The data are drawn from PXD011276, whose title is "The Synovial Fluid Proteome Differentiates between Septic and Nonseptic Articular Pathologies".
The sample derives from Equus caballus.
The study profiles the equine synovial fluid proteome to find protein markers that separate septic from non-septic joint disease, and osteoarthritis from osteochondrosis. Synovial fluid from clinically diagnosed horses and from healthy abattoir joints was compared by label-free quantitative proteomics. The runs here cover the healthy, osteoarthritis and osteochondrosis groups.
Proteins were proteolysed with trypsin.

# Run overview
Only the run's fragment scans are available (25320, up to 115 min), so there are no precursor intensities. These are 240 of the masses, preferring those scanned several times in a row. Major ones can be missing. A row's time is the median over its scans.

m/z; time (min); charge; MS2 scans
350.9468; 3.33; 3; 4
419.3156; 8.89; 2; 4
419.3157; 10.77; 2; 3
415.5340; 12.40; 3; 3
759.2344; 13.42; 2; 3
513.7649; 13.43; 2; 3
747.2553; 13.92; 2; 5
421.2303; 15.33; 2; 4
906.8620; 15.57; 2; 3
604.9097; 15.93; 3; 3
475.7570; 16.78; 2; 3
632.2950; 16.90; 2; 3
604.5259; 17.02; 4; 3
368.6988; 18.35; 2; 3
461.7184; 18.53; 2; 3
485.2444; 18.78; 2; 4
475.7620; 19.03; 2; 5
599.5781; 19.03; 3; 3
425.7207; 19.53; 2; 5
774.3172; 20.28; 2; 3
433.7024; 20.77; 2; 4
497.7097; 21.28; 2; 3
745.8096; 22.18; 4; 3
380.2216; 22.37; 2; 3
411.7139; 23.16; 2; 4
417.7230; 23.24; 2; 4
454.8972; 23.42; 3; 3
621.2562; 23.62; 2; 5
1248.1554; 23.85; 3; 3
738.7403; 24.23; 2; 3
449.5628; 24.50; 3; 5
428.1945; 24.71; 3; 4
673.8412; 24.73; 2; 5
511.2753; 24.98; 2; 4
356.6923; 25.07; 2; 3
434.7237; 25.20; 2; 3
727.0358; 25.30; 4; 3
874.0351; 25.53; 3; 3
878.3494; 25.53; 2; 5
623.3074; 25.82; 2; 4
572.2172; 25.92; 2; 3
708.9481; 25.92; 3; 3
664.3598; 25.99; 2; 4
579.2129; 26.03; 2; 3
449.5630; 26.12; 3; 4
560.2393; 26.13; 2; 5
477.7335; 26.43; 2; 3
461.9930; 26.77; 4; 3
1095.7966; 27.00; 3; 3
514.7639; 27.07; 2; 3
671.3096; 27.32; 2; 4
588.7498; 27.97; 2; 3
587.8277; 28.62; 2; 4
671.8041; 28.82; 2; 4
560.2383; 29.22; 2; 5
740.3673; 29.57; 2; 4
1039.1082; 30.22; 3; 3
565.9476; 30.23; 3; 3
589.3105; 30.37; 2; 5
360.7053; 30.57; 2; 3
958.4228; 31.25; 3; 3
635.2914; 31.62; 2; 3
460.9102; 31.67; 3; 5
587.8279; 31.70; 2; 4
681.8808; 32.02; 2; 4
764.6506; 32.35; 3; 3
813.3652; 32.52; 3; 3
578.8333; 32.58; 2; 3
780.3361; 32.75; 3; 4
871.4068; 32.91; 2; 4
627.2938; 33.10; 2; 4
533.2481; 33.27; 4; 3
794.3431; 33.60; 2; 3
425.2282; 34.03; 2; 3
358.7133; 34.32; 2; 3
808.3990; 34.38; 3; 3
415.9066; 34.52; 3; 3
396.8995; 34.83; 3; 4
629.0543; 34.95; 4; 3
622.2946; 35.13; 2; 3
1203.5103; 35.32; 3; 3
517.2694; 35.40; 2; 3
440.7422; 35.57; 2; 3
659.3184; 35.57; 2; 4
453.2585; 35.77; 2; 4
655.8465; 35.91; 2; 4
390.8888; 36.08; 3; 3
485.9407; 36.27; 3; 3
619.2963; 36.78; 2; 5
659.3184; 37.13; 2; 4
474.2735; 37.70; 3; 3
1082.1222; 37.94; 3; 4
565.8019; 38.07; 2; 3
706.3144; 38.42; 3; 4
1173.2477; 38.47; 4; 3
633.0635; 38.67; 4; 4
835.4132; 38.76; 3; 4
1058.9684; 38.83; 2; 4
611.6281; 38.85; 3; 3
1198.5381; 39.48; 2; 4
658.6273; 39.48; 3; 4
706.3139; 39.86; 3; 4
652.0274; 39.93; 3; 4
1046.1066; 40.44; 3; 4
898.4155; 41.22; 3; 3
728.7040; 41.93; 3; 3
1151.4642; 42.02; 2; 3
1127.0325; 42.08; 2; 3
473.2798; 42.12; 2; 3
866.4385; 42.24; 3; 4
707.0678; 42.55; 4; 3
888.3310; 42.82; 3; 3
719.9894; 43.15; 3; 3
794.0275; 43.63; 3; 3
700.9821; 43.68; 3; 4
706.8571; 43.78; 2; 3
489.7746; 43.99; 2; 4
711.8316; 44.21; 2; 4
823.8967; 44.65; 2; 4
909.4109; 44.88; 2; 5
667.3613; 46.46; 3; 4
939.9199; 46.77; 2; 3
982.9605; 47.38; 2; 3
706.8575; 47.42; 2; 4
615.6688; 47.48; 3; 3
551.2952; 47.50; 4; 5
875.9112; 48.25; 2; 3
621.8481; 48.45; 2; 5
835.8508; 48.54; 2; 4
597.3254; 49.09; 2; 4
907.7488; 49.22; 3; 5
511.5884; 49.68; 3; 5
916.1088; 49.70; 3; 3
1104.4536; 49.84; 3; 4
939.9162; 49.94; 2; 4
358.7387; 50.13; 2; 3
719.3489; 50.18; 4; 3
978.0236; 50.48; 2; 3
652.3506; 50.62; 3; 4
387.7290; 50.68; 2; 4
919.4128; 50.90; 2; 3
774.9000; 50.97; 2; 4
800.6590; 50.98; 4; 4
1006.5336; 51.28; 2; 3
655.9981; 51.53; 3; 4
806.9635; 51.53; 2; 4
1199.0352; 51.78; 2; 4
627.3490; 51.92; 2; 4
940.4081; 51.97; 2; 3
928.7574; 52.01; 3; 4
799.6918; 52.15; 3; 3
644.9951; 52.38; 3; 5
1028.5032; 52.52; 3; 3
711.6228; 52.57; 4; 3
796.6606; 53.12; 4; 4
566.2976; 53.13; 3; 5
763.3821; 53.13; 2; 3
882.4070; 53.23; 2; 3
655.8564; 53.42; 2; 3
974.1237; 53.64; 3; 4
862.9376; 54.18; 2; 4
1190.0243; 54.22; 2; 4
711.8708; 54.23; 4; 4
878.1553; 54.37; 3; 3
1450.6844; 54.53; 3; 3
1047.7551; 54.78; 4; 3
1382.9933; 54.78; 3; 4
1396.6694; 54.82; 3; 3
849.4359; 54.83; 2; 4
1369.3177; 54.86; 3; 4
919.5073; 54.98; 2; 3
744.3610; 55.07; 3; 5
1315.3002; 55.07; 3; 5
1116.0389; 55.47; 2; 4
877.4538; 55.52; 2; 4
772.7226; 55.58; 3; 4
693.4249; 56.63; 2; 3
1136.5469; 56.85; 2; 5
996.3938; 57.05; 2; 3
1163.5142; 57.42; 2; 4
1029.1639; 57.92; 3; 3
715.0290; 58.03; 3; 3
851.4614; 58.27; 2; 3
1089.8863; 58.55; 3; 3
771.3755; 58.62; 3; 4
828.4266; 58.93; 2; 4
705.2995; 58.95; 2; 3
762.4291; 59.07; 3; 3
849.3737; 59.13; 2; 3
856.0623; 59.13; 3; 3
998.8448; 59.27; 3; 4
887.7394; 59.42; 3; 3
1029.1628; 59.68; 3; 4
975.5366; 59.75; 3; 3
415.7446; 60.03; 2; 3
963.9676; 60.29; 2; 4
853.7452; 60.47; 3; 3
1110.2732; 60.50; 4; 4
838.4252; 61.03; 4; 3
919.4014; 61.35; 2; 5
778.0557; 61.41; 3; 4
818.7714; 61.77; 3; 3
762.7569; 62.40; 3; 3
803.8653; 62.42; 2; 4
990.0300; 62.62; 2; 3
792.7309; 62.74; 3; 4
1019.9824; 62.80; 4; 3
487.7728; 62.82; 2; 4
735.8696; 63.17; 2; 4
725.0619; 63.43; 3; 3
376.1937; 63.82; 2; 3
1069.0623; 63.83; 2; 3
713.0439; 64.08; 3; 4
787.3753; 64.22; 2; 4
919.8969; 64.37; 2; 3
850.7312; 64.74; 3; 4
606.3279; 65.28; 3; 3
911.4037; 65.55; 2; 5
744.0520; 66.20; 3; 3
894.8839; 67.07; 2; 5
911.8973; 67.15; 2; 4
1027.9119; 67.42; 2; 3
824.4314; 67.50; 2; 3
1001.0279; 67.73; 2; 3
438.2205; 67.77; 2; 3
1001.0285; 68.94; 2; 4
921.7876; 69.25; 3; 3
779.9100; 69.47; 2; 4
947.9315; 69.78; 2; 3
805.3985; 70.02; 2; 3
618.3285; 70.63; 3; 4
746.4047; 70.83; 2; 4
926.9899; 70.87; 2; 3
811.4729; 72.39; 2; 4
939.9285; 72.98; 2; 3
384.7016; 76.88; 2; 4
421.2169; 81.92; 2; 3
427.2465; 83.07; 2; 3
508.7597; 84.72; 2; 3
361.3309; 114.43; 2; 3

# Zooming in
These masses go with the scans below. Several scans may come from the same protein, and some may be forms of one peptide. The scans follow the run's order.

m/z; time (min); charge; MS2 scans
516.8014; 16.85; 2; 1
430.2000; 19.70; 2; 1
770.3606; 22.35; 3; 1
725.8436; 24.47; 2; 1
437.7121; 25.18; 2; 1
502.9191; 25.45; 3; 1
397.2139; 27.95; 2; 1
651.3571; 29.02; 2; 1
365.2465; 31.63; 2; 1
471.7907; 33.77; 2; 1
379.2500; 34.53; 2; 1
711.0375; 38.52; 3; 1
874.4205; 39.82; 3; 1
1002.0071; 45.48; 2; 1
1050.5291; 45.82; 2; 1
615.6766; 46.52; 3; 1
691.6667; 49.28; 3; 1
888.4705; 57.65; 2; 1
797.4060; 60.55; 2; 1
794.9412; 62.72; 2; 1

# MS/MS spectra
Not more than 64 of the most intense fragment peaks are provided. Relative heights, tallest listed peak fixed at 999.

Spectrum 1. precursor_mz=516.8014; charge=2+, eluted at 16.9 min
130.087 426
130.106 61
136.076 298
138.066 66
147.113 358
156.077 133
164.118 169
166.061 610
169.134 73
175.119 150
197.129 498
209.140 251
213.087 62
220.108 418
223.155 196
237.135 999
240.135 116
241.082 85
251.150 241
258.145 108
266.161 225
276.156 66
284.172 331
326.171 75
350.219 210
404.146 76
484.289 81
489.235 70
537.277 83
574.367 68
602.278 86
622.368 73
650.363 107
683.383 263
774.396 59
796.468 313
Candidate peptides:
* VHLAQSLHK	high
Source protein: Exportin-2 (CSE1L, A0A9L0TK79)
Fragment assignments:
130.087 426 y1-NH3
130.106 61 none
136.076 298 none
138.066 66 none
147.113 358 y1
156.077 133 none
164.118 169 none
166.061 610 none
169.134 73 none
175.119 150 none
197.129 498 none
209.140 251 a2
213.087 62 none
220.108 418 none
223.155 196 internal-HL-CO
237.135 999 b2
240.135 116 none
241.082 85 none
251.150 241 internal-HL
258.145 108 none
266.161 225 y2-H2O
276.156 66 none
284.172 331 y2
326.171 75 none
350.219 210 b3
404.146 76 none
484.289 81 y4
489.235 70 none
537.277 83 none
574.367 68 none
602.278 86 none
622.368 73 none
650.363 107 none
683.383 263 y6
774.396 59 none
796.468 313 y7

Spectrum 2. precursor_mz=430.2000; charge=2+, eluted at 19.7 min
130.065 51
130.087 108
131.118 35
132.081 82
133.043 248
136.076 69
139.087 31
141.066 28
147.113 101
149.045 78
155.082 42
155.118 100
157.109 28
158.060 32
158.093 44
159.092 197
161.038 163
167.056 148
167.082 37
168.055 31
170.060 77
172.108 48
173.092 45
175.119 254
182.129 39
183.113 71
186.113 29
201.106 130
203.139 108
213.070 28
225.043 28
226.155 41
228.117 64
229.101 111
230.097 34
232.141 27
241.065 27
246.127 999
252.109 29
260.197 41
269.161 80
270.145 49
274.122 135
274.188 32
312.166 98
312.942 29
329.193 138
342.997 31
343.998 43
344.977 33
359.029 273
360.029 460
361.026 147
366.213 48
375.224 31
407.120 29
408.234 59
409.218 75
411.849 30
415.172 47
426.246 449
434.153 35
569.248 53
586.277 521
Candidate peptides:
* C[Carbamidomethyl]IC[Carbamidomethyl]PPGR	high
Source protein: Fibulin-7 (FBLN7, F6WD07)
Fragment assignments:
130.065 51 none
130.087 108 none
131.118 35 none
132.081 82 none
133.043 248 a1
136.076 69 none
139.087 31 none
141.066 28 none
147.113 101 none
149.045 78 none
155.082 42 internal-PG
155.118 100 none
157.109 28 y1-H2O
158.060 32 none
158.093 44 y1-NH3
159.092 197 none
161.038 163 none
167.056 148 none
167.082 37 none
168.055 31 none
170.060 77 none
172.108 48 none
173.092 45 none
175.119 254 y1
182.129 39 none
183.113 71 none
186.113 29 none
201.106 130 none
203.139 108 none
213.070 28 none
225.043 28 none
226.155 41 none
228.117 64 none
229.101 111 none
230.097 34 none
232.141 27 y2
241.065 27 none
246.127 999 a2
252.109 29 none
260.197 41 none
269.161 80 none
270.145 49 none
274.122 135 b2
274.188 32 none
312.166 98 y3-NH3
312.942 29 none
329.193 138 y3
342.997 31 none
343.998 43 none
344.977 33 none
359.029 273 none
360.029 460 none
361.026 147 none
366.213 48 none
375.224 31 none
407.120 29 none
408.234 59 y4-H2O
409.218 75 y4-NH3
411.849 30 none
415.172 47 none
426.246 449 y4
434.153 35 b3
569.248 53 y5-NH3
586.277 521 y5

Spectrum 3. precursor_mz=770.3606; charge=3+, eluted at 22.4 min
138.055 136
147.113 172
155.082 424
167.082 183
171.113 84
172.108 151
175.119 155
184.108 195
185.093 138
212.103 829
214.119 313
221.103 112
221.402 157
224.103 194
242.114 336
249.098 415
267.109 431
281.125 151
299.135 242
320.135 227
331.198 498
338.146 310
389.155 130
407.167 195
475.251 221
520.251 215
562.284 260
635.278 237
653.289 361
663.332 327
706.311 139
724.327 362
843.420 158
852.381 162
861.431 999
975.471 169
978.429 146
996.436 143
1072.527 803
Candidate peptides:
* EHASIDAQSGPGSPNPTTSGSPSK	high
Source protein: NAD-dependent protein deacetylase sirtuin-2 (SIRT2, A0A9L0S242)
Fragment assignments:
138.055 136 none
147.113 172 y1
155.082 424 internal-GP
167.082 183 internal-SP-H2O
171.113 84 none
172.108 151 none
175.119 155 none
184.108 195 internal-PN-CO
185.093 138 internal-SP
212.103 829 internal-PN
214.119 313 none
221.103 112 none
221.402 157 none
224.103 194 internal-SGP-H2O
242.114 336 internal-SGP
249.098 415 b2-H2O
267.109 431 b2
281.125 151 internal-SPN-H2O
299.135 242 internal-SPN
320.135 227 b3-H2O
331.198 498 y3
338.146 310 b3
389.155 130 none
407.167 195 b4-H2O
475.251 221 y5
520.251 215 b5-H2O
562.284 260 y6
635.278 237 b6-H2O
653.289 361 b6
663.332 327 y7
706.311 139 b7-H2O
724.327 362 b7
843.420 158 y9-H2O
852.381 162 b8
861.431 999 y9
975.471 169 y10
978.429 146 b10-H2O
996.436 143 b10
1072.527 803 y11

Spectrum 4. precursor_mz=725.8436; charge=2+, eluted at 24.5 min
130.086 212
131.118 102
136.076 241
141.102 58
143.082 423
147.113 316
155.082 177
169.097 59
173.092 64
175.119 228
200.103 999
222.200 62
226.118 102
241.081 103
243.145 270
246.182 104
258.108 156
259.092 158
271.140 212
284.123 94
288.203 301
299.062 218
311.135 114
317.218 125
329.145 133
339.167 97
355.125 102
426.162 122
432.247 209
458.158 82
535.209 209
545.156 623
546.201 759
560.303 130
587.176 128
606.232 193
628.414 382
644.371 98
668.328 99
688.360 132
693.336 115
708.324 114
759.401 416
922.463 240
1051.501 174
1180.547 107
Candidate peptides:
* AAGAEEYAQQDAVK	high
Source protein: 2',3'-cyclic-nucleotide 3'-phosphodiesterase (CNP, A0A5F5PLR4)
Fragment assignments:
130.086 212 y1-NH3
131.118 102 none
136.076 241 Y immonium
141.102 58 none
143.082 423 b2
147.113 316 y1
155.082 177 none
169.097 59 none
173.092 64 none
175.119 228 none
200.103 999 b3
222.200 62 none
226.118 102 none
241.081 103 internal-EE-H2O
243.145 270 a4
246.182 104 y2
258.108 156 internal-GAE
259.092 158 internal-EE
271.140 212 b4
284.123 94 none
288.203 301 none
299.062 218 none
311.135 114 none
317.218 125 y3
329.145 133 internal-AGAE
339.167 97 none
355.125 102 none
426.162 122 none
432.247 209 y4
458.158 82 none
535.209 209 none
545.156 623 none
546.201 759 none
560.303 130 y5
587.176 128 none
606.232 193 none
628.414 382 none
644.371 98 none
668.328 99 none
688.360 132 y6
693.336 115 none
708.324 114 none
759.401 416 y7
922.463 240 y8
1051.501 174 y9
1180.547 107 y10

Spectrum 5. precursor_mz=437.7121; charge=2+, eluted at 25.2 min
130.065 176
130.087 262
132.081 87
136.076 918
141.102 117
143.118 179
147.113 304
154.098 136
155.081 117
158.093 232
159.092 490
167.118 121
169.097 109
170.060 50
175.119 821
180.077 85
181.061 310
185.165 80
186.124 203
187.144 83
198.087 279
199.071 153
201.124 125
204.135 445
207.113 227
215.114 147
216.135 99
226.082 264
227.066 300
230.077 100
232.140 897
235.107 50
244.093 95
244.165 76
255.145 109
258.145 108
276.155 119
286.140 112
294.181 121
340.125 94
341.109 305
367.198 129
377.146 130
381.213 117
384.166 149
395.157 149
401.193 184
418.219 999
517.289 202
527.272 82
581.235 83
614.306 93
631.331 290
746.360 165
Candidate peptides:
* QDNVWGR	high
Source protein: Galectin (LGALS3, A0A3Q2GXQ7)
Fragment assignments:
130.065 176 none
130.087 262 none
132.081 87 none
136.076 918 none
141.102 117 none
143.118 179 none
147.113 304 none
154.098 136 none
155.081 117 none
158.093 232 y1-NH3
159.092 490 W immonium
167.118 121 none
169.097 109 none
170.060 50 none
175.119 821 y1
180.077 85 none
181.061 310 none
185.165 80 none
186.124 203 none
187.144 83 none
198.087 279 none
199.071 153 none
201.124 125 none
204.135 445 none
207.113 227 none
215.114 147 y2-NH3
216.135 99 none
226.082 264 b2-H2O
227.066 300 b2-NH3
230.077 100 internal-DN
232.140 897 y2
235.107 50 none
244.093 95 b2
244.165 76 none
255.145 109 none
258.145 108 none
276.155 119 none
286.140 112 none
294.181 121 none
340.125 94 b3-H2O
341.109 305 b3-NH3
367.198 129 none
377.146 130 none
381.213 117 none
384.166 149 none
395.157 149 none
401.193 184 y3-NH3
418.219 999 y3
517.289 202 y4
527.272 82 none
581.235 83 none
614.306 93 y5-NH3
631.331 290 y5
746.360 165 y6

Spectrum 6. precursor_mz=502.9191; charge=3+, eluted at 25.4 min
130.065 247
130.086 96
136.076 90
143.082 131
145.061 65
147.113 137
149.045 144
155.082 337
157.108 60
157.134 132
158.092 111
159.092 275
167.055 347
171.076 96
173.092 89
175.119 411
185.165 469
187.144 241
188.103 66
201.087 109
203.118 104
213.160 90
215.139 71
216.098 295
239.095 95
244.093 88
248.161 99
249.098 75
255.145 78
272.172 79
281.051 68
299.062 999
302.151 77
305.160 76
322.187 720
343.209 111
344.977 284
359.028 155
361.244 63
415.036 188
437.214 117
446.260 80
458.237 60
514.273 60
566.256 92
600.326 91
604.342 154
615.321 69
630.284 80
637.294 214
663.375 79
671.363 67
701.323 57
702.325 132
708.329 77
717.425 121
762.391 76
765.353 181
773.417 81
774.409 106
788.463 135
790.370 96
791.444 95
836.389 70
Candidate peptides:
* RKWEAAGAAEDFR	high
Source protein: a variant or close relative of Ig-like domain-containing protein (A0A3Q2HJE2)
Fragment assignments:
130.065 247 none
130.086 96 none
136.076 90 none
143.082 131 none
145.061 65 none
147.113 137 none
149.045 144 none
155.082 337 none
157.108 60 y1-H2O
157.134 132 none
158.092 111 y1-NH3
159.092 275 W immonium
167.055 347 none
171.076 96 none
173.092 89 none
175.119 411 y1
185.165 469 none
187.144 241 none
188.103 66 none
201.087 109 none
203.118 104 none
213.160 90 none
215.139 71 none
216.098 295 none
239.095 95 none
244.093 88 none
248.161 99 none
249.098 75 none
255.145 78 none
272.172 79 none
281.051 68 none
299.062 999 none
302.151 77 none
305.160 76 y2-NH3
322.187 720 y2
343.209 111 none
344.977 284 none
359.028 155 none
361.244 63 none
415.036 188 none
437.214 117 y3
446.260 80 none
458.237 60 none
514.273 60 none
566.256 92 y4
600.326 91 b4
604.342 154 none
615.321 69 none
630.284 80 none
637.294 214 y5
663.375 79 none
671.363 67 b5
701.323 57 none
702.325 132 none
708.329 77 y6
717.425 121 none
762.391 76 none
765.353 181 y7
773.417 81 none
774.409 106 none
788.463 135 none
790.370 96 none
791.444 95 none
836.389 70 y8

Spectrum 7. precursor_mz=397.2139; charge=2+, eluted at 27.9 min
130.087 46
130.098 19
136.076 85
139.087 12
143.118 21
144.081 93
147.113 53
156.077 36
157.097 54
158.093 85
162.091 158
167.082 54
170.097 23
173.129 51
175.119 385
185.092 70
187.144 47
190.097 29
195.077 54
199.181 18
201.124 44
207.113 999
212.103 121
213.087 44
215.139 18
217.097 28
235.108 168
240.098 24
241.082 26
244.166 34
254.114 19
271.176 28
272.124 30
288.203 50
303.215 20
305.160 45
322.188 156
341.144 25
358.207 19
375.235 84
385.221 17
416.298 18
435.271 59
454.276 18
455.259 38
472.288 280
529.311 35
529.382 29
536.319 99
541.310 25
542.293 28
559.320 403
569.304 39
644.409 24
Candidate peptides:
* FSSSPLR	low
Source protein: Retinoblastoma-associated protein (RB1, A0A3Q2LFC4), if the peptide is right
Fragment assignments:
130.087 46 none
130.098 19 none
136.076 85 none
139.087 12 none
143.118 21 none
144.081 93 none
147.113 53 none
156.077 36 none
157.097 54 internal-SP-CO
158.093 85 y1-NH3
162.091 158 none
167.082 54 internal-SP-H2O
170.097 23 none
173.129 51 none
175.119 385 y1
185.092 70 internal-SP
187.144 47 none
190.097 29 none
195.077 54 none
199.181 18 none
201.124 44 none
207.113 999 a2
212.103 121 none
213.087 44 none
215.139 18 none
217.097 28 b2-H2O
235.108 168 b2
240.098 24 none
241.082 26 none
244.166 34 none
254.114 19 internal-SSP-H2O
271.176 28 y2-NH3
272.124 30 internal-SSP
288.203 50 y2
303.215 20 none
305.160 45 none
322.188 156 none
341.144 25 none
358.207 19 none
375.235 84 none
385.221 17 none
416.298 18 none
435.271 59 none
454.276 18 y4-H2O
455.259 38 y4-NH3
472.288 280 y4
529.311 35 none
529.382 29 none
536.319 99 none
541.310 25 y5-H2O
542.293 28 y5-NH3
559.320 403 y5
569.304 39 none
644.409 24 none

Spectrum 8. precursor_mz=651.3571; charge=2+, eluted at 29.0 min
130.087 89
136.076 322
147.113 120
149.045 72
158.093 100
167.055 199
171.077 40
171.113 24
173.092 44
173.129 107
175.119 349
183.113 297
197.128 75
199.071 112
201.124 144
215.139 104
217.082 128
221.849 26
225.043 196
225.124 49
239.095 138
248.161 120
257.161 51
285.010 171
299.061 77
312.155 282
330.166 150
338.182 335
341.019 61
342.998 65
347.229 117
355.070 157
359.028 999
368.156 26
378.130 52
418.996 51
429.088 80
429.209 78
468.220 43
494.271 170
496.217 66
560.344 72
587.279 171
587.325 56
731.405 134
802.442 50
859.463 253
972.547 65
Candidate peptides:
* LSELGAGNGGVVTK	high
Source protein: a variant or close relative of Dual specificity mitogen-activated protein kinase kinase 1 (MAP2K1, A0A9L0T611)
Fragment assignments:
130.087 89 y1-NH3
136.076 322 none
147.113 120 y1
149.045 72 none
158.093 100 none
167.055 199 none
171.077 40 none
171.113 24 none
173.092 44 none
173.129 107 a2
175.119 349 none
183.113 297 b2-H2O
197.128 75 none
199.071 112 none
201.124 144 b2
215.139 104 none
217.082 128 none
221.849 26 none
225.043 196 none
225.124 49 none
239.095 138 none
248.161 120 y2
257.161 51 none
285.010 171 none
299.061 77 none
312.155 282 b3-H2O
330.166 150 b3
338.182 335 none
341.019 61 none
342.998 65 none
347.229 117 y3
355.070 157 none
359.028 999 none
368.156 26 none
378.130 52 none
418.996 51 none
429.088 80 none
429.209 78 none
468.220 43 none
494.271 170 none
496.217 66 none
560.344 72 y6
587.279 171 none
587.325 56 none
731.405 134 y8
802.442 50 y9
859.463 253 y10
972.547 65 y11

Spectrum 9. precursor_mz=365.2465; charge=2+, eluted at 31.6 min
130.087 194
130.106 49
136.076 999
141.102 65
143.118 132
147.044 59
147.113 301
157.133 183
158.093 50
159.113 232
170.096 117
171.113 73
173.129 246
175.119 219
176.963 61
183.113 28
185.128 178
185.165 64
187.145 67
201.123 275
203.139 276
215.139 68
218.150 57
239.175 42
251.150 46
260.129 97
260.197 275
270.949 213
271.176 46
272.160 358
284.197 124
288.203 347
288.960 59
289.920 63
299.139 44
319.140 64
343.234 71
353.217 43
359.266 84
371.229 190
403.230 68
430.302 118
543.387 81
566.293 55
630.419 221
Candidate peptides:
* VSIAVIK	fairly high
Source protein: Dual specificity mitogen-activated protein kinase kinase 1 (MAP2K1, A0A9L0T611)
Fragment assignments:
130.087 194 y1-NH3
130.106 49 none
136.076 999 none
141.102 65 none
143.118 132 none
147.044 59 none
147.113 301 y1
157.133 183 none
158.093 50 none
159.113 232 a2
170.096 117 none
171.113 73 none
173.129 246 none
175.119 219 none
176.963 61 none
183.113 28 none
185.128 178 none
185.165 64 none
187.145 67 none
201.123 275 none
203.139 276 none
215.139 68 none
218.150 57 none
239.175 42 none
251.150 46 none
260.129 97 none
260.197 275 y2
270.949 213 none
271.176 46 none
272.160 358 internal-SIA
284.197 124 internal-IAV
288.203 347 none
288.960 59 none
289.920 63 none
299.139 44 none
319.140 64 none
343.234 71 a4
353.217 43 b4-H2O
359.266 84 y3
371.229 190 b4
403.230 68 none
430.302 118 y4
543.387 81 y5
566.293 55 none
630.419 221 y6

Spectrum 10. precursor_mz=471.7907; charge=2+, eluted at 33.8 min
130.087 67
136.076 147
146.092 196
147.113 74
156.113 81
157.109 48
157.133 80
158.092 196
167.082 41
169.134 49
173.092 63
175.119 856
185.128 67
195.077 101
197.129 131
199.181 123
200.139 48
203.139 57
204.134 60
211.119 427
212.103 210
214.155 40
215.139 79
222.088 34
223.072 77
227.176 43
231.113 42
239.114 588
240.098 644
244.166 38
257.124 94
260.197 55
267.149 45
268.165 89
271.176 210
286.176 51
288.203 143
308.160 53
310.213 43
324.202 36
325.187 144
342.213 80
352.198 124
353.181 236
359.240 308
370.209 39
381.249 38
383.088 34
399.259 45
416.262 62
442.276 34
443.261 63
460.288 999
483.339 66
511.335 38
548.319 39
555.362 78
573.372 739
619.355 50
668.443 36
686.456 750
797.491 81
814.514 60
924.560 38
Candidate peptides:
* QQLLTAIR	high
Source protein: Fibulin-7 (FBLN7, F6WD07)
Fragment assignments:
130.087 67 none
136.076 147 none
146.092 196 none
147.113 74 none
156.113 81 none
157.109 48 y1-H2O
157.133 80 internal-AI-CO
158.092 196 y1-NH3
167.082 41 none
169.134 49 none
173.092 63 internal-TA
175.119 856 y1
185.128 67 internal-AI
195.077 101 none
197.129 131 internal-LT-H2O
199.181 123 internal-LL-CO
200.139 48 none
203.139 57 none
204.134 60 none
211.119 427 none
212.103 210 none
214.155 40 none
215.139 79 internal-LT
222.088 34 none
223.072 77 none
227.176 43 internal-LL
231.113 42 none
239.114 588 b2-H2O
240.098 644 b2-NH3
244.166 38 none
257.124 94 b2
260.197 55 none
267.149 45 none
268.165 89 internal-LTA-H2O
271.176 210 y2-NH3
286.176 51 internal-LTA
288.203 143 y2
308.160 53 none
310.213 43 none
324.202 36 none
325.187 144 none
342.213 80 a3
352.198 124 b3-H2O
353.181 236 b3-NH3
359.240 308 y3
370.209 39 b3
381.249 38 none
383.088 34 none
399.259 45 internal-LLTA
416.262 62 none
442.276 34 y4-H2O
443.261 63 y4-NH3
460.288 999 y4
483.339 66 none
511.335 38 none
548.319 39 none
555.362 78 y5-H2O
573.372 739 y5
619.355 50 none
668.443 36 y6-H2O
686.456 750 y6
797.491 81 y7-NH3
814.514 60 y7
924.560 38 none

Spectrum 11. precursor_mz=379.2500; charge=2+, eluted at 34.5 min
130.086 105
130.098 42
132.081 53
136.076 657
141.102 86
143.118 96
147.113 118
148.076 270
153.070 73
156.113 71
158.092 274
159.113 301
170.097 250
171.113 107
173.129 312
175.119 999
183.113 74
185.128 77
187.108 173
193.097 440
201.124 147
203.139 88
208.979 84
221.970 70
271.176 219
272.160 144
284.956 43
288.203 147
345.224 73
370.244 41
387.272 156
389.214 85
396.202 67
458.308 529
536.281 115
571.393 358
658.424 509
Candidate peptides:
* VSIAVLR	high
Source protein: a variant or close relative of Dual specificity mitogen-activated protein kinase kinase 1 (MAP2K1, A0A9L0T611)
Fragment assignments:
130.086 105 none
130.098 42 none
132.081 53 none
136.076 657 none
141.102 86 none
143.118 96 internal-AV-CO
147.113 118 none
148.076 270 none
153.070 73 none
156.113 71 none
158.092 274 y1-NH3
159.113 301 a2
170.097 250 none
171.113 107 internal-AV
173.129 312 internal-SI-CO
175.119 999 y1
183.113 74 internal-SI-H2O
185.128 77 internal-IA
187.108 173 b2
193.097 440 none
201.124 147 internal-SI
203.139 88 none
208.979 84 none
221.970 70 none
271.176 219 y2-NH3
272.160 144 internal-SIA
284.956 43 none
288.203 147 y2
345.224 73 none
370.244 41 prec-H2O++
387.272 156 y3
389.214 85 none
396.202 67 none
458.308 529 y4
536.281 115 none
571.393 358 y5
658.424 509 y6

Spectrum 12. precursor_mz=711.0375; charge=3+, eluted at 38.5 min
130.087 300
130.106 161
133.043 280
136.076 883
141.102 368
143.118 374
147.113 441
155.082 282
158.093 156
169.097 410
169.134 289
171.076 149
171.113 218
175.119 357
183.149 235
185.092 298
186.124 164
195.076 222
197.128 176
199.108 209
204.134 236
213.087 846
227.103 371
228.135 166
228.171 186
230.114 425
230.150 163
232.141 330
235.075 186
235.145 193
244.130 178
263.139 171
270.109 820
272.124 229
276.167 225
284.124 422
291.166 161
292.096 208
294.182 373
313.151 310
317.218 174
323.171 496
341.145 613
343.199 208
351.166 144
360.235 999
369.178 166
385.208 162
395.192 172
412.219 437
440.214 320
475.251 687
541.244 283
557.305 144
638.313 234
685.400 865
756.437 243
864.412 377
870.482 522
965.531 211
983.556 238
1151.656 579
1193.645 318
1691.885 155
Candidate peptides:
* VGPDAPPVSC[Carbamidomethyl]PALNAPLDGRK	fairly high
Source protein: Fibulin-7 (FBLN7, F6WD07)
Fragment assignments:
130.087 300 y1-NH3
130.106 161 none
133.043 280 C(cam) immonium
136.076 883 none
141.102 368 none
143.118 374 none
147.113 441 y1
155.082 282 none
158.093 156 none
169.097 410 none
169.134 289 none
171.076 149 none
171.113 218 none
175.119 357 none
183.149 235 none
185.092 298 none
186.124 164 none
195.076 222 none
197.128 176 none
199.108 209 none
204.134 236 none
213.087 846 none
227.103 371 none
228.135 166 none
228.171 186 none
230.114 425 none
230.150 163 none
232.141 330 none
235.075 186 none
235.145 193 none
244.130 178 none
263.139 171 none
270.109 820 internal-GPD
272.124 229 none
276.167 225 none
284.124 422 internal-PDA
291.166 161 none
292.096 208 none
294.182 373 internal-PPV
313.151 310 none
317.218 174 none
323.171 496 none
341.145 613 internal-GPDA
343.199 208 y6++
351.166 144 b4-H2O
360.235 999 y3
369.178 166 b4
385.208 162 none
395.192 172 none
412.219 437 a5
440.214 320 b5
475.251 687 none
541.244 283 internal-PPVSC[Carbamidomethyl]
557.305 144 none
638.313 234 none
685.400 865 y6
756.437 243 y7
864.412 377 none
870.482 522 y8
965.531 211 none
983.556 238 y9
1151.656 579 y11
1193.645 318 none
1691.885 155 y16
Likely interfering peptide: TQSM[Oxidation]GLGSDGFTDSHHFGVPEYPSSGK (4+, m/z 711.07): y2 204.134, b2 230.114, y3 291.166, y5 475.251, y6 638.313, y8 864.412

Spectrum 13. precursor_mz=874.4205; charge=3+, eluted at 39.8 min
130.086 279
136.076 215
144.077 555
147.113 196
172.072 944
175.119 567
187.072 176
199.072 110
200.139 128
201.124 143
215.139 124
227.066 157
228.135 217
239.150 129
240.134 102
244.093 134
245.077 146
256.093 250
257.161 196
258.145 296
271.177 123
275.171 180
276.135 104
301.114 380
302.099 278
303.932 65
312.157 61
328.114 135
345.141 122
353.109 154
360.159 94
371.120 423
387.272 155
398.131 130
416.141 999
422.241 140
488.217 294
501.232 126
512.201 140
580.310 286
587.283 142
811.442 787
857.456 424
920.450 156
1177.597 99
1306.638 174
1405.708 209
Candidate peptides:
* DGEDLPQDTELVETRPAGDGTFQK with an M+3 precursor	fairly high
Source protein: a variant or close relative of Ig-like domain-containing protein (A0A3Q2HJE2)
Fragment assignments:
130.086 279 y1-NH3
136.076 215 none
144.077 555 none
147.113 196 y1
172.072 944 none
175.119 567 none
187.072 176 none
199.072 110 none
200.139 128 none
201.124 143 none
215.139 124 none
227.066 157 none
228.135 217 none
239.150 129 none
240.134 102 none
244.093 134 internal-AGD
245.077 146 none
256.093 250 none
257.161 196 y2-H2O
258.145 296 y2-NH3
271.177 123 none
275.171 180 y2
276.135 104 none
301.114 380 internal-AGDG
302.099 278 b3
303.932 65 none
312.157 61 none
328.114 135 none
345.141 122 internal-QDT
353.109 154 none
360.159 94 none
371.120 423 none
387.272 155 none
398.131 130 none
416.141 999 none
422.241 140 y3
488.217 294 none
501.232 126 none
512.201 140 b5-H2O
580.310 286 y5
587.283 142 none
811.442 787 none
857.456 424 none
920.450 156 y9
1177.597 99 y11
1306.638 174 y12
1405.708 209 y13

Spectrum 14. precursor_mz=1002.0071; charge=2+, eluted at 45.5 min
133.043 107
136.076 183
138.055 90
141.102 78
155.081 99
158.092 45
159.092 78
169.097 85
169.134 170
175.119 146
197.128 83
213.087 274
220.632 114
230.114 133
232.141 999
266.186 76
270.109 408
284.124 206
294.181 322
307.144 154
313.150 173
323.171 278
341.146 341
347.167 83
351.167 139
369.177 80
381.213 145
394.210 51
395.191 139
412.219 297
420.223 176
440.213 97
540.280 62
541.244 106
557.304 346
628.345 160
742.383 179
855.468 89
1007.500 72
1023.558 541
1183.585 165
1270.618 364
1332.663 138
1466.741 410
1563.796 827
Relative to scan 12, this peptide measures about 128.09 Da lighter. The peaks in common include scan 12's b4 and b5. Shifted by that mass: that scan's y3 to 232.141 (y2 here), y6 to 557.304 (y5 here), y7 to 628.345 (y6 here), y8 to 742.383 (y7 here), y9 to 855.468 (y8 here).
Candidate peptides:
* VGPDAPPVSC[Carbamidomethyl]PALNAPLDGR	high
Source protein: Fibulin-7 (FBLN7, F6WD07)
Fragment assignments:
133.043 107 C(cam) immonium
136.076 183 none
138.055 90 none
141.102 78 internal-AP-CO
155.081 99 internal-GP
158.092 45 y1-NH3
159.092 78 none
169.097 85 internal-AP
169.134 170 internal-PV-CO
175.119 146 y1
197.128 83 internal-PV
213.087 274 internal-PD
220.632 114 none
230.114 133 none
232.141 999 y2
266.186 76 none
270.109 408 internal-GPD
284.124 206 internal-PDA
294.181 322 internal-PPV
307.144 154 none
313.150 173 none
323.171 278 none
341.146 341 internal-GPDA
347.167 83 y3
351.167 139 b4-H2O
369.177 80 b4
381.213 145 internal-PPVS
394.210 51 none
395.191 139 none
412.219 297 a5
420.223 176 none
440.213 97 b5
540.280 62 y5-NH3
541.244 106 internal-PPVSC[Carbamidomethyl]
557.304 346 y5
628.345 160 y6
742.383 179 y7
855.468 89 y8
1007.500 72 none
1023.558 541 y10
1183.585 165 y11
1270.618 364 y12
1332.663 138 none
1466.741 410 y14
1563.796 827 y15

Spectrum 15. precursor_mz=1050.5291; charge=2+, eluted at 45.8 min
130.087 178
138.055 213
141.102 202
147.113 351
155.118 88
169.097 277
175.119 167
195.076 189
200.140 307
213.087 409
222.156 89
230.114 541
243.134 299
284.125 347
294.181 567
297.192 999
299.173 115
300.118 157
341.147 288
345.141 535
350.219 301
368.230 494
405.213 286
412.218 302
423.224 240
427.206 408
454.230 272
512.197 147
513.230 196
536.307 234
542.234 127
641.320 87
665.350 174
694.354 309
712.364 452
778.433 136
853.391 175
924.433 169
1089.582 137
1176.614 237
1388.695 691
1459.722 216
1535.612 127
Candidate peptides:
* TQDPAKAPDSPDVLEIEFK	high
Source protein: Argininosuccinate synthase (ASS1, A0A3Q2HRU5)
Fragment assignments:
130.087 178 y1-NH3
138.055 213 none
141.102 202 internal-PA-CO
147.113 351 y1
155.118 88 none
169.097 277 internal-PA
175.119 167 none
195.076 189 none
200.140 307 internal-AK
213.087 409 b2-NH3
222.156 89 none
230.114 541 b2
243.134 299 internal-LE
284.125 347 internal-DPA
294.181 567 y2
297.192 999 internal-PAK
299.173 115 none
300.118 157 internal-PDS
341.147 288 internal-QDP
345.141 535 b3
350.219 301 none
368.230 494 internal-PAKA
405.213 286 y3-H2O
412.218 302 internal-DPAK
423.224 240 y3
427.206 408 none
454.230 272 none
512.197 147 internal-PDSPD
513.230 196 b5
536.307 234 y4
542.234 127 none
641.320 87 b6
665.350 174 y5
694.354 309 b7-H2O
712.364 452 b7
778.433 136 y6
853.391 175 none
924.433 169 b9
1089.582 137 y9
1176.614 237 y10
1388.695 691 y12
1459.722 216 y13
1535.612 127 none

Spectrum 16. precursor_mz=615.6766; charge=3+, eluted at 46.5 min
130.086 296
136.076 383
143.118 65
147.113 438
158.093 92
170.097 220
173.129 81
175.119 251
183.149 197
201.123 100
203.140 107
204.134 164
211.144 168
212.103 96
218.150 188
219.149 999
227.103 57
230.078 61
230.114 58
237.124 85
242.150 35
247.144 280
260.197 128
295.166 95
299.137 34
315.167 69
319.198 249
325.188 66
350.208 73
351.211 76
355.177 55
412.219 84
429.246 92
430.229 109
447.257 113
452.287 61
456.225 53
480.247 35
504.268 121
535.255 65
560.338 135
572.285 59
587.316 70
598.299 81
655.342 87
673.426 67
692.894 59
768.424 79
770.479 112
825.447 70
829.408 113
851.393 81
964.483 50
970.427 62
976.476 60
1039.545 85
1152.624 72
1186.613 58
Candidate peptides:
* VFVDIRDTEPLIQTAK	high
Source protein: T-complex protein 1 subunit epsilon (CCT5, F6UH83)
Fragment assignments:
130.086 296 y1-NH3
136.076 383 none
143.118 65 none
147.113 438 y1
158.093 92 none
170.097 220 none
173.129 81 none
175.119 251 none
183.149 197 internal-PL-CO
201.123 100 y2-NH3
203.140 107 none
204.134 164 none
211.144 168 internal-PL
212.103 96 internal-QT-H2O
218.150 188 y2
219.149 999 a2
227.103 57 internal-EP
230.078 61 none
230.114 58 internal-QT
237.124 85 none
242.150 35 internal-IQ
247.144 280 b2
260.197 128 none
295.166 95 none
299.137 34 none
315.167 69 none
319.198 249 y3
325.188 66 none
350.208 73 none
351.211 76 none
355.177 55 none
412.219 84 none
429.246 92 y4-H2O
430.229 109 y4-NH3
447.257 113 y4
452.287 61 internal-PLIQ
456.225 53 none
480.247 35 none
504.268 121 none
535.255 65 none
560.338 135 y5
572.285 59 none
587.316 70 none
598.299 81 none
655.342 87 none
673.426 67 y6
692.894 59 y12++
768.424 79 none
770.479 112 y7
825.447 70 none
829.408 113 none
851.393 81 none
964.483 50 none
970.427 62 none
976.476 60 none
1039.545 85 none
1152.624 72 none
1186.613 58 none

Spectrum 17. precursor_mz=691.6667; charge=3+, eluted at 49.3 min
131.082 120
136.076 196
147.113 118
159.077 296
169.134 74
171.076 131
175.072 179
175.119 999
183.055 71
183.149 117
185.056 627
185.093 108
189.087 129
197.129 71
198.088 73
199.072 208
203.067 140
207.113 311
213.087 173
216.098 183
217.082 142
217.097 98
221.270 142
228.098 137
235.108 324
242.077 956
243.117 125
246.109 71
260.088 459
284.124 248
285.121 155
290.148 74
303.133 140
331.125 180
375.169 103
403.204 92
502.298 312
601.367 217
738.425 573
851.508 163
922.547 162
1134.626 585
Candidate peptides:
* DSGASFSASEPDAIHVVLDR	high
Source protein: Glutamine amidotransferase-like class 1 domain-containing protein 1 (GATD1, F7AIS8)
Fragment assignments:
131.082 120 internal-AS-CO
136.076 196 none
147.113 118 none
159.077 296 internal-AS
169.134 74 none
171.076 131 none
175.072 179 a2
175.119 999 y1
183.055 71 none
183.149 117 none
185.056 627 b2-H2O
185.093 108 internal-PD-CO
189.087 129 internal-SE-CO
197.129 71 none
198.088 73 internal-SGA-H2O
199.072 208 internal-SE-H2O
203.067 140 b2
207.113 311 internal-SF-CO
213.087 173 internal-PD
216.098 183 internal-SGA
217.082 142 internal-SE
217.097 98 internal-SF-H2O
221.270 142 none
228.098 137 internal-SAS-H2O
235.108 324 internal-SF
242.077 956 b3-H2O
243.117 125 none
246.109 71 internal-SAS
260.088 459 b3
284.124 248 internal-PDA
285.121 155 none
290.148 74 y2
303.133 140 a4
331.125 180 b4
375.169 103 none
403.204 92 none
502.298 312 y4
601.367 217 y5
738.425 573 y6
851.508 163 y7
922.547 162 y8
1134.626 585 y10

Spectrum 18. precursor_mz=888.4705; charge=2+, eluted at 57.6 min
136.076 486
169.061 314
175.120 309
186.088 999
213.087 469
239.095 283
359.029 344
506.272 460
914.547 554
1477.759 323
Candidate peptides:
* GQLPDYTSPVVLPFSR	fairly high
Source protein: Developmentally-regulated GTP-binding protein 1 (DRG1, F6XWH7)
Fragment assignments:
136.076 486 Y immonium
169.061 314 b2-NH3
175.120 309 y1
186.088 999 b2
213.087 469 internal-PD
239.095 283 none
359.029 344 none
506.272 460 y4
914.547 554 y8
1477.759 323 y13

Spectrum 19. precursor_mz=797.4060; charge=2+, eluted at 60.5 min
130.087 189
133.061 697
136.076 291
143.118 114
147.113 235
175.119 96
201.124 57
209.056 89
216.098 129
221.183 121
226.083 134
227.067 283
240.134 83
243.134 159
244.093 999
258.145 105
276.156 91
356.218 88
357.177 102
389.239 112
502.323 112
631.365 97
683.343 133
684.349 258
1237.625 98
Candidate peptides:
* DQLSDQYLELLEK	high
Source protein: Coiled-coil domain-containing protein 93 (CCDC93, F6VF38)
Fragment assignments:
130.087 189 y1-NH3
133.061 697 none
136.076 291 Y immonium
143.118 114 none
147.113 235 y1
175.119 96 none
201.124 57 internal-LS
209.056 89 none
216.098 129 a2
221.183 121 none
226.083 134 b2-H2O
227.067 283 b2-NH3
240.134 83 none
243.134 159 internal-LE
244.093 999 b2
258.145 105 y2-H2O
276.156 91 y2
356.218 88 internal-LEL
357.177 102 b3
389.239 112 y3
502.323 112 y4
631.365 97 y5
683.343 133 none
684.349 258 none
1237.625 98 y10

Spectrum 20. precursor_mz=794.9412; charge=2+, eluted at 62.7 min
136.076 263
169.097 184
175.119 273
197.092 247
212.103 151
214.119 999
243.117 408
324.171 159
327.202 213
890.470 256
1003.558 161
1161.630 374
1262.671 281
Candidate peptides:
* VNLTGTIQLLETMR	fairly high
Source protein: UDP-glucose 4-epimerase (GALE, F6SUZ2)
Fragment assignments:
136.076 263 none
169.097 184 none
175.119 273 y1
197.092 247 b2-NH3
212.103 151 none
214.119 999 b2
243.117 408 none
324.171 159 none
327.202 213 b3
890.470 256 y7
1003.558 161 y8
1161.630 374 y10
1262.671 281 y11

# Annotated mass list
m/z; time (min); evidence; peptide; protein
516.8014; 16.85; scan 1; VHLAQSLHK; CSE1L
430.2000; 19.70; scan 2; C[Carbamidomethyl]IC[Carbamidomethyl]PPGR; FBLN7
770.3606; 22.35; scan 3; EHASIDAQSGPGSPNPTTSGSPSK; SIRT2
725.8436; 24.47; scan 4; AAGAEEYAQQDAVK; CNP
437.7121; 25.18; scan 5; QDNVWGR; LGALS3
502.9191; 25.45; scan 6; RKWEAAGAAEDFR; a variant or close relative of Ig-like domain-containing protein (A0A3Q2HJE2)
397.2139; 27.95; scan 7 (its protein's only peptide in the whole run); FSSSPLR (uncertain); RB1, if the peptide is right (rests on one peptide)
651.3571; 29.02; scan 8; LSELGAGNGGVVTK; a variant or close relative of MAP2K1
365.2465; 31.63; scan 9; VSIAVIK; MAP2K1
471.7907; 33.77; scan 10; QQLLTAIR; FBLN7
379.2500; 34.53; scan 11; VSIAVLR; a variant or close relative of MAP2K1
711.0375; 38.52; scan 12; VGPDAPPVSC[Carbamidomethyl]PALNAPLDGRK; FBLN7
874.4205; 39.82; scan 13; DGEDLPQDTELVETRPAGDGTFQK with an M+3 precursor; a variant or close relative of Ig-like domain-containing protein (A0A3Q2HJE2)
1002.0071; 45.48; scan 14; VGPDAPPVSC[Carbamidomethyl]PALNAPLDGR; FBLN7
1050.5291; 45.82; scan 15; TQDPAKAPDSPDVLEIEFK; ASS1
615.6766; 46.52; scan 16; VFVDIRDTEPLIQTAK; CCT5
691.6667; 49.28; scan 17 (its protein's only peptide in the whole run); DSGASFSASEPDAIHVVLDR; GATD1 (rests on one peptide)
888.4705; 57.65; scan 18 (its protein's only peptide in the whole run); GQLPDYTSPVVLPFSR; DRG1 (rests on one peptide)
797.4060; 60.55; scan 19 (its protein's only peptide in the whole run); DQLSDQYLELLEK; CCDC93 (rests on one peptide)
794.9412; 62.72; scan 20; VNLTGTIQLLETMR; GALE

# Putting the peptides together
- Scans 2, 10, 12 and 14: 4 peptides of Fibulin-7 (FBLN7, F6WD07). These scans cover residues 58-65, 99-119 and 187-193 of its 467 residues.
- Scans 6 and 13: 2 peptides of Ig-like domain-containing protein (A0A3Q2HJE2) or of its close relatives.
- Scans 8, 9 and 11: 3 peptides of Dual specificity mitogen-activated protein kinase kinase 1 (MAP2K1, A0A9L0T611) or of its close relatives.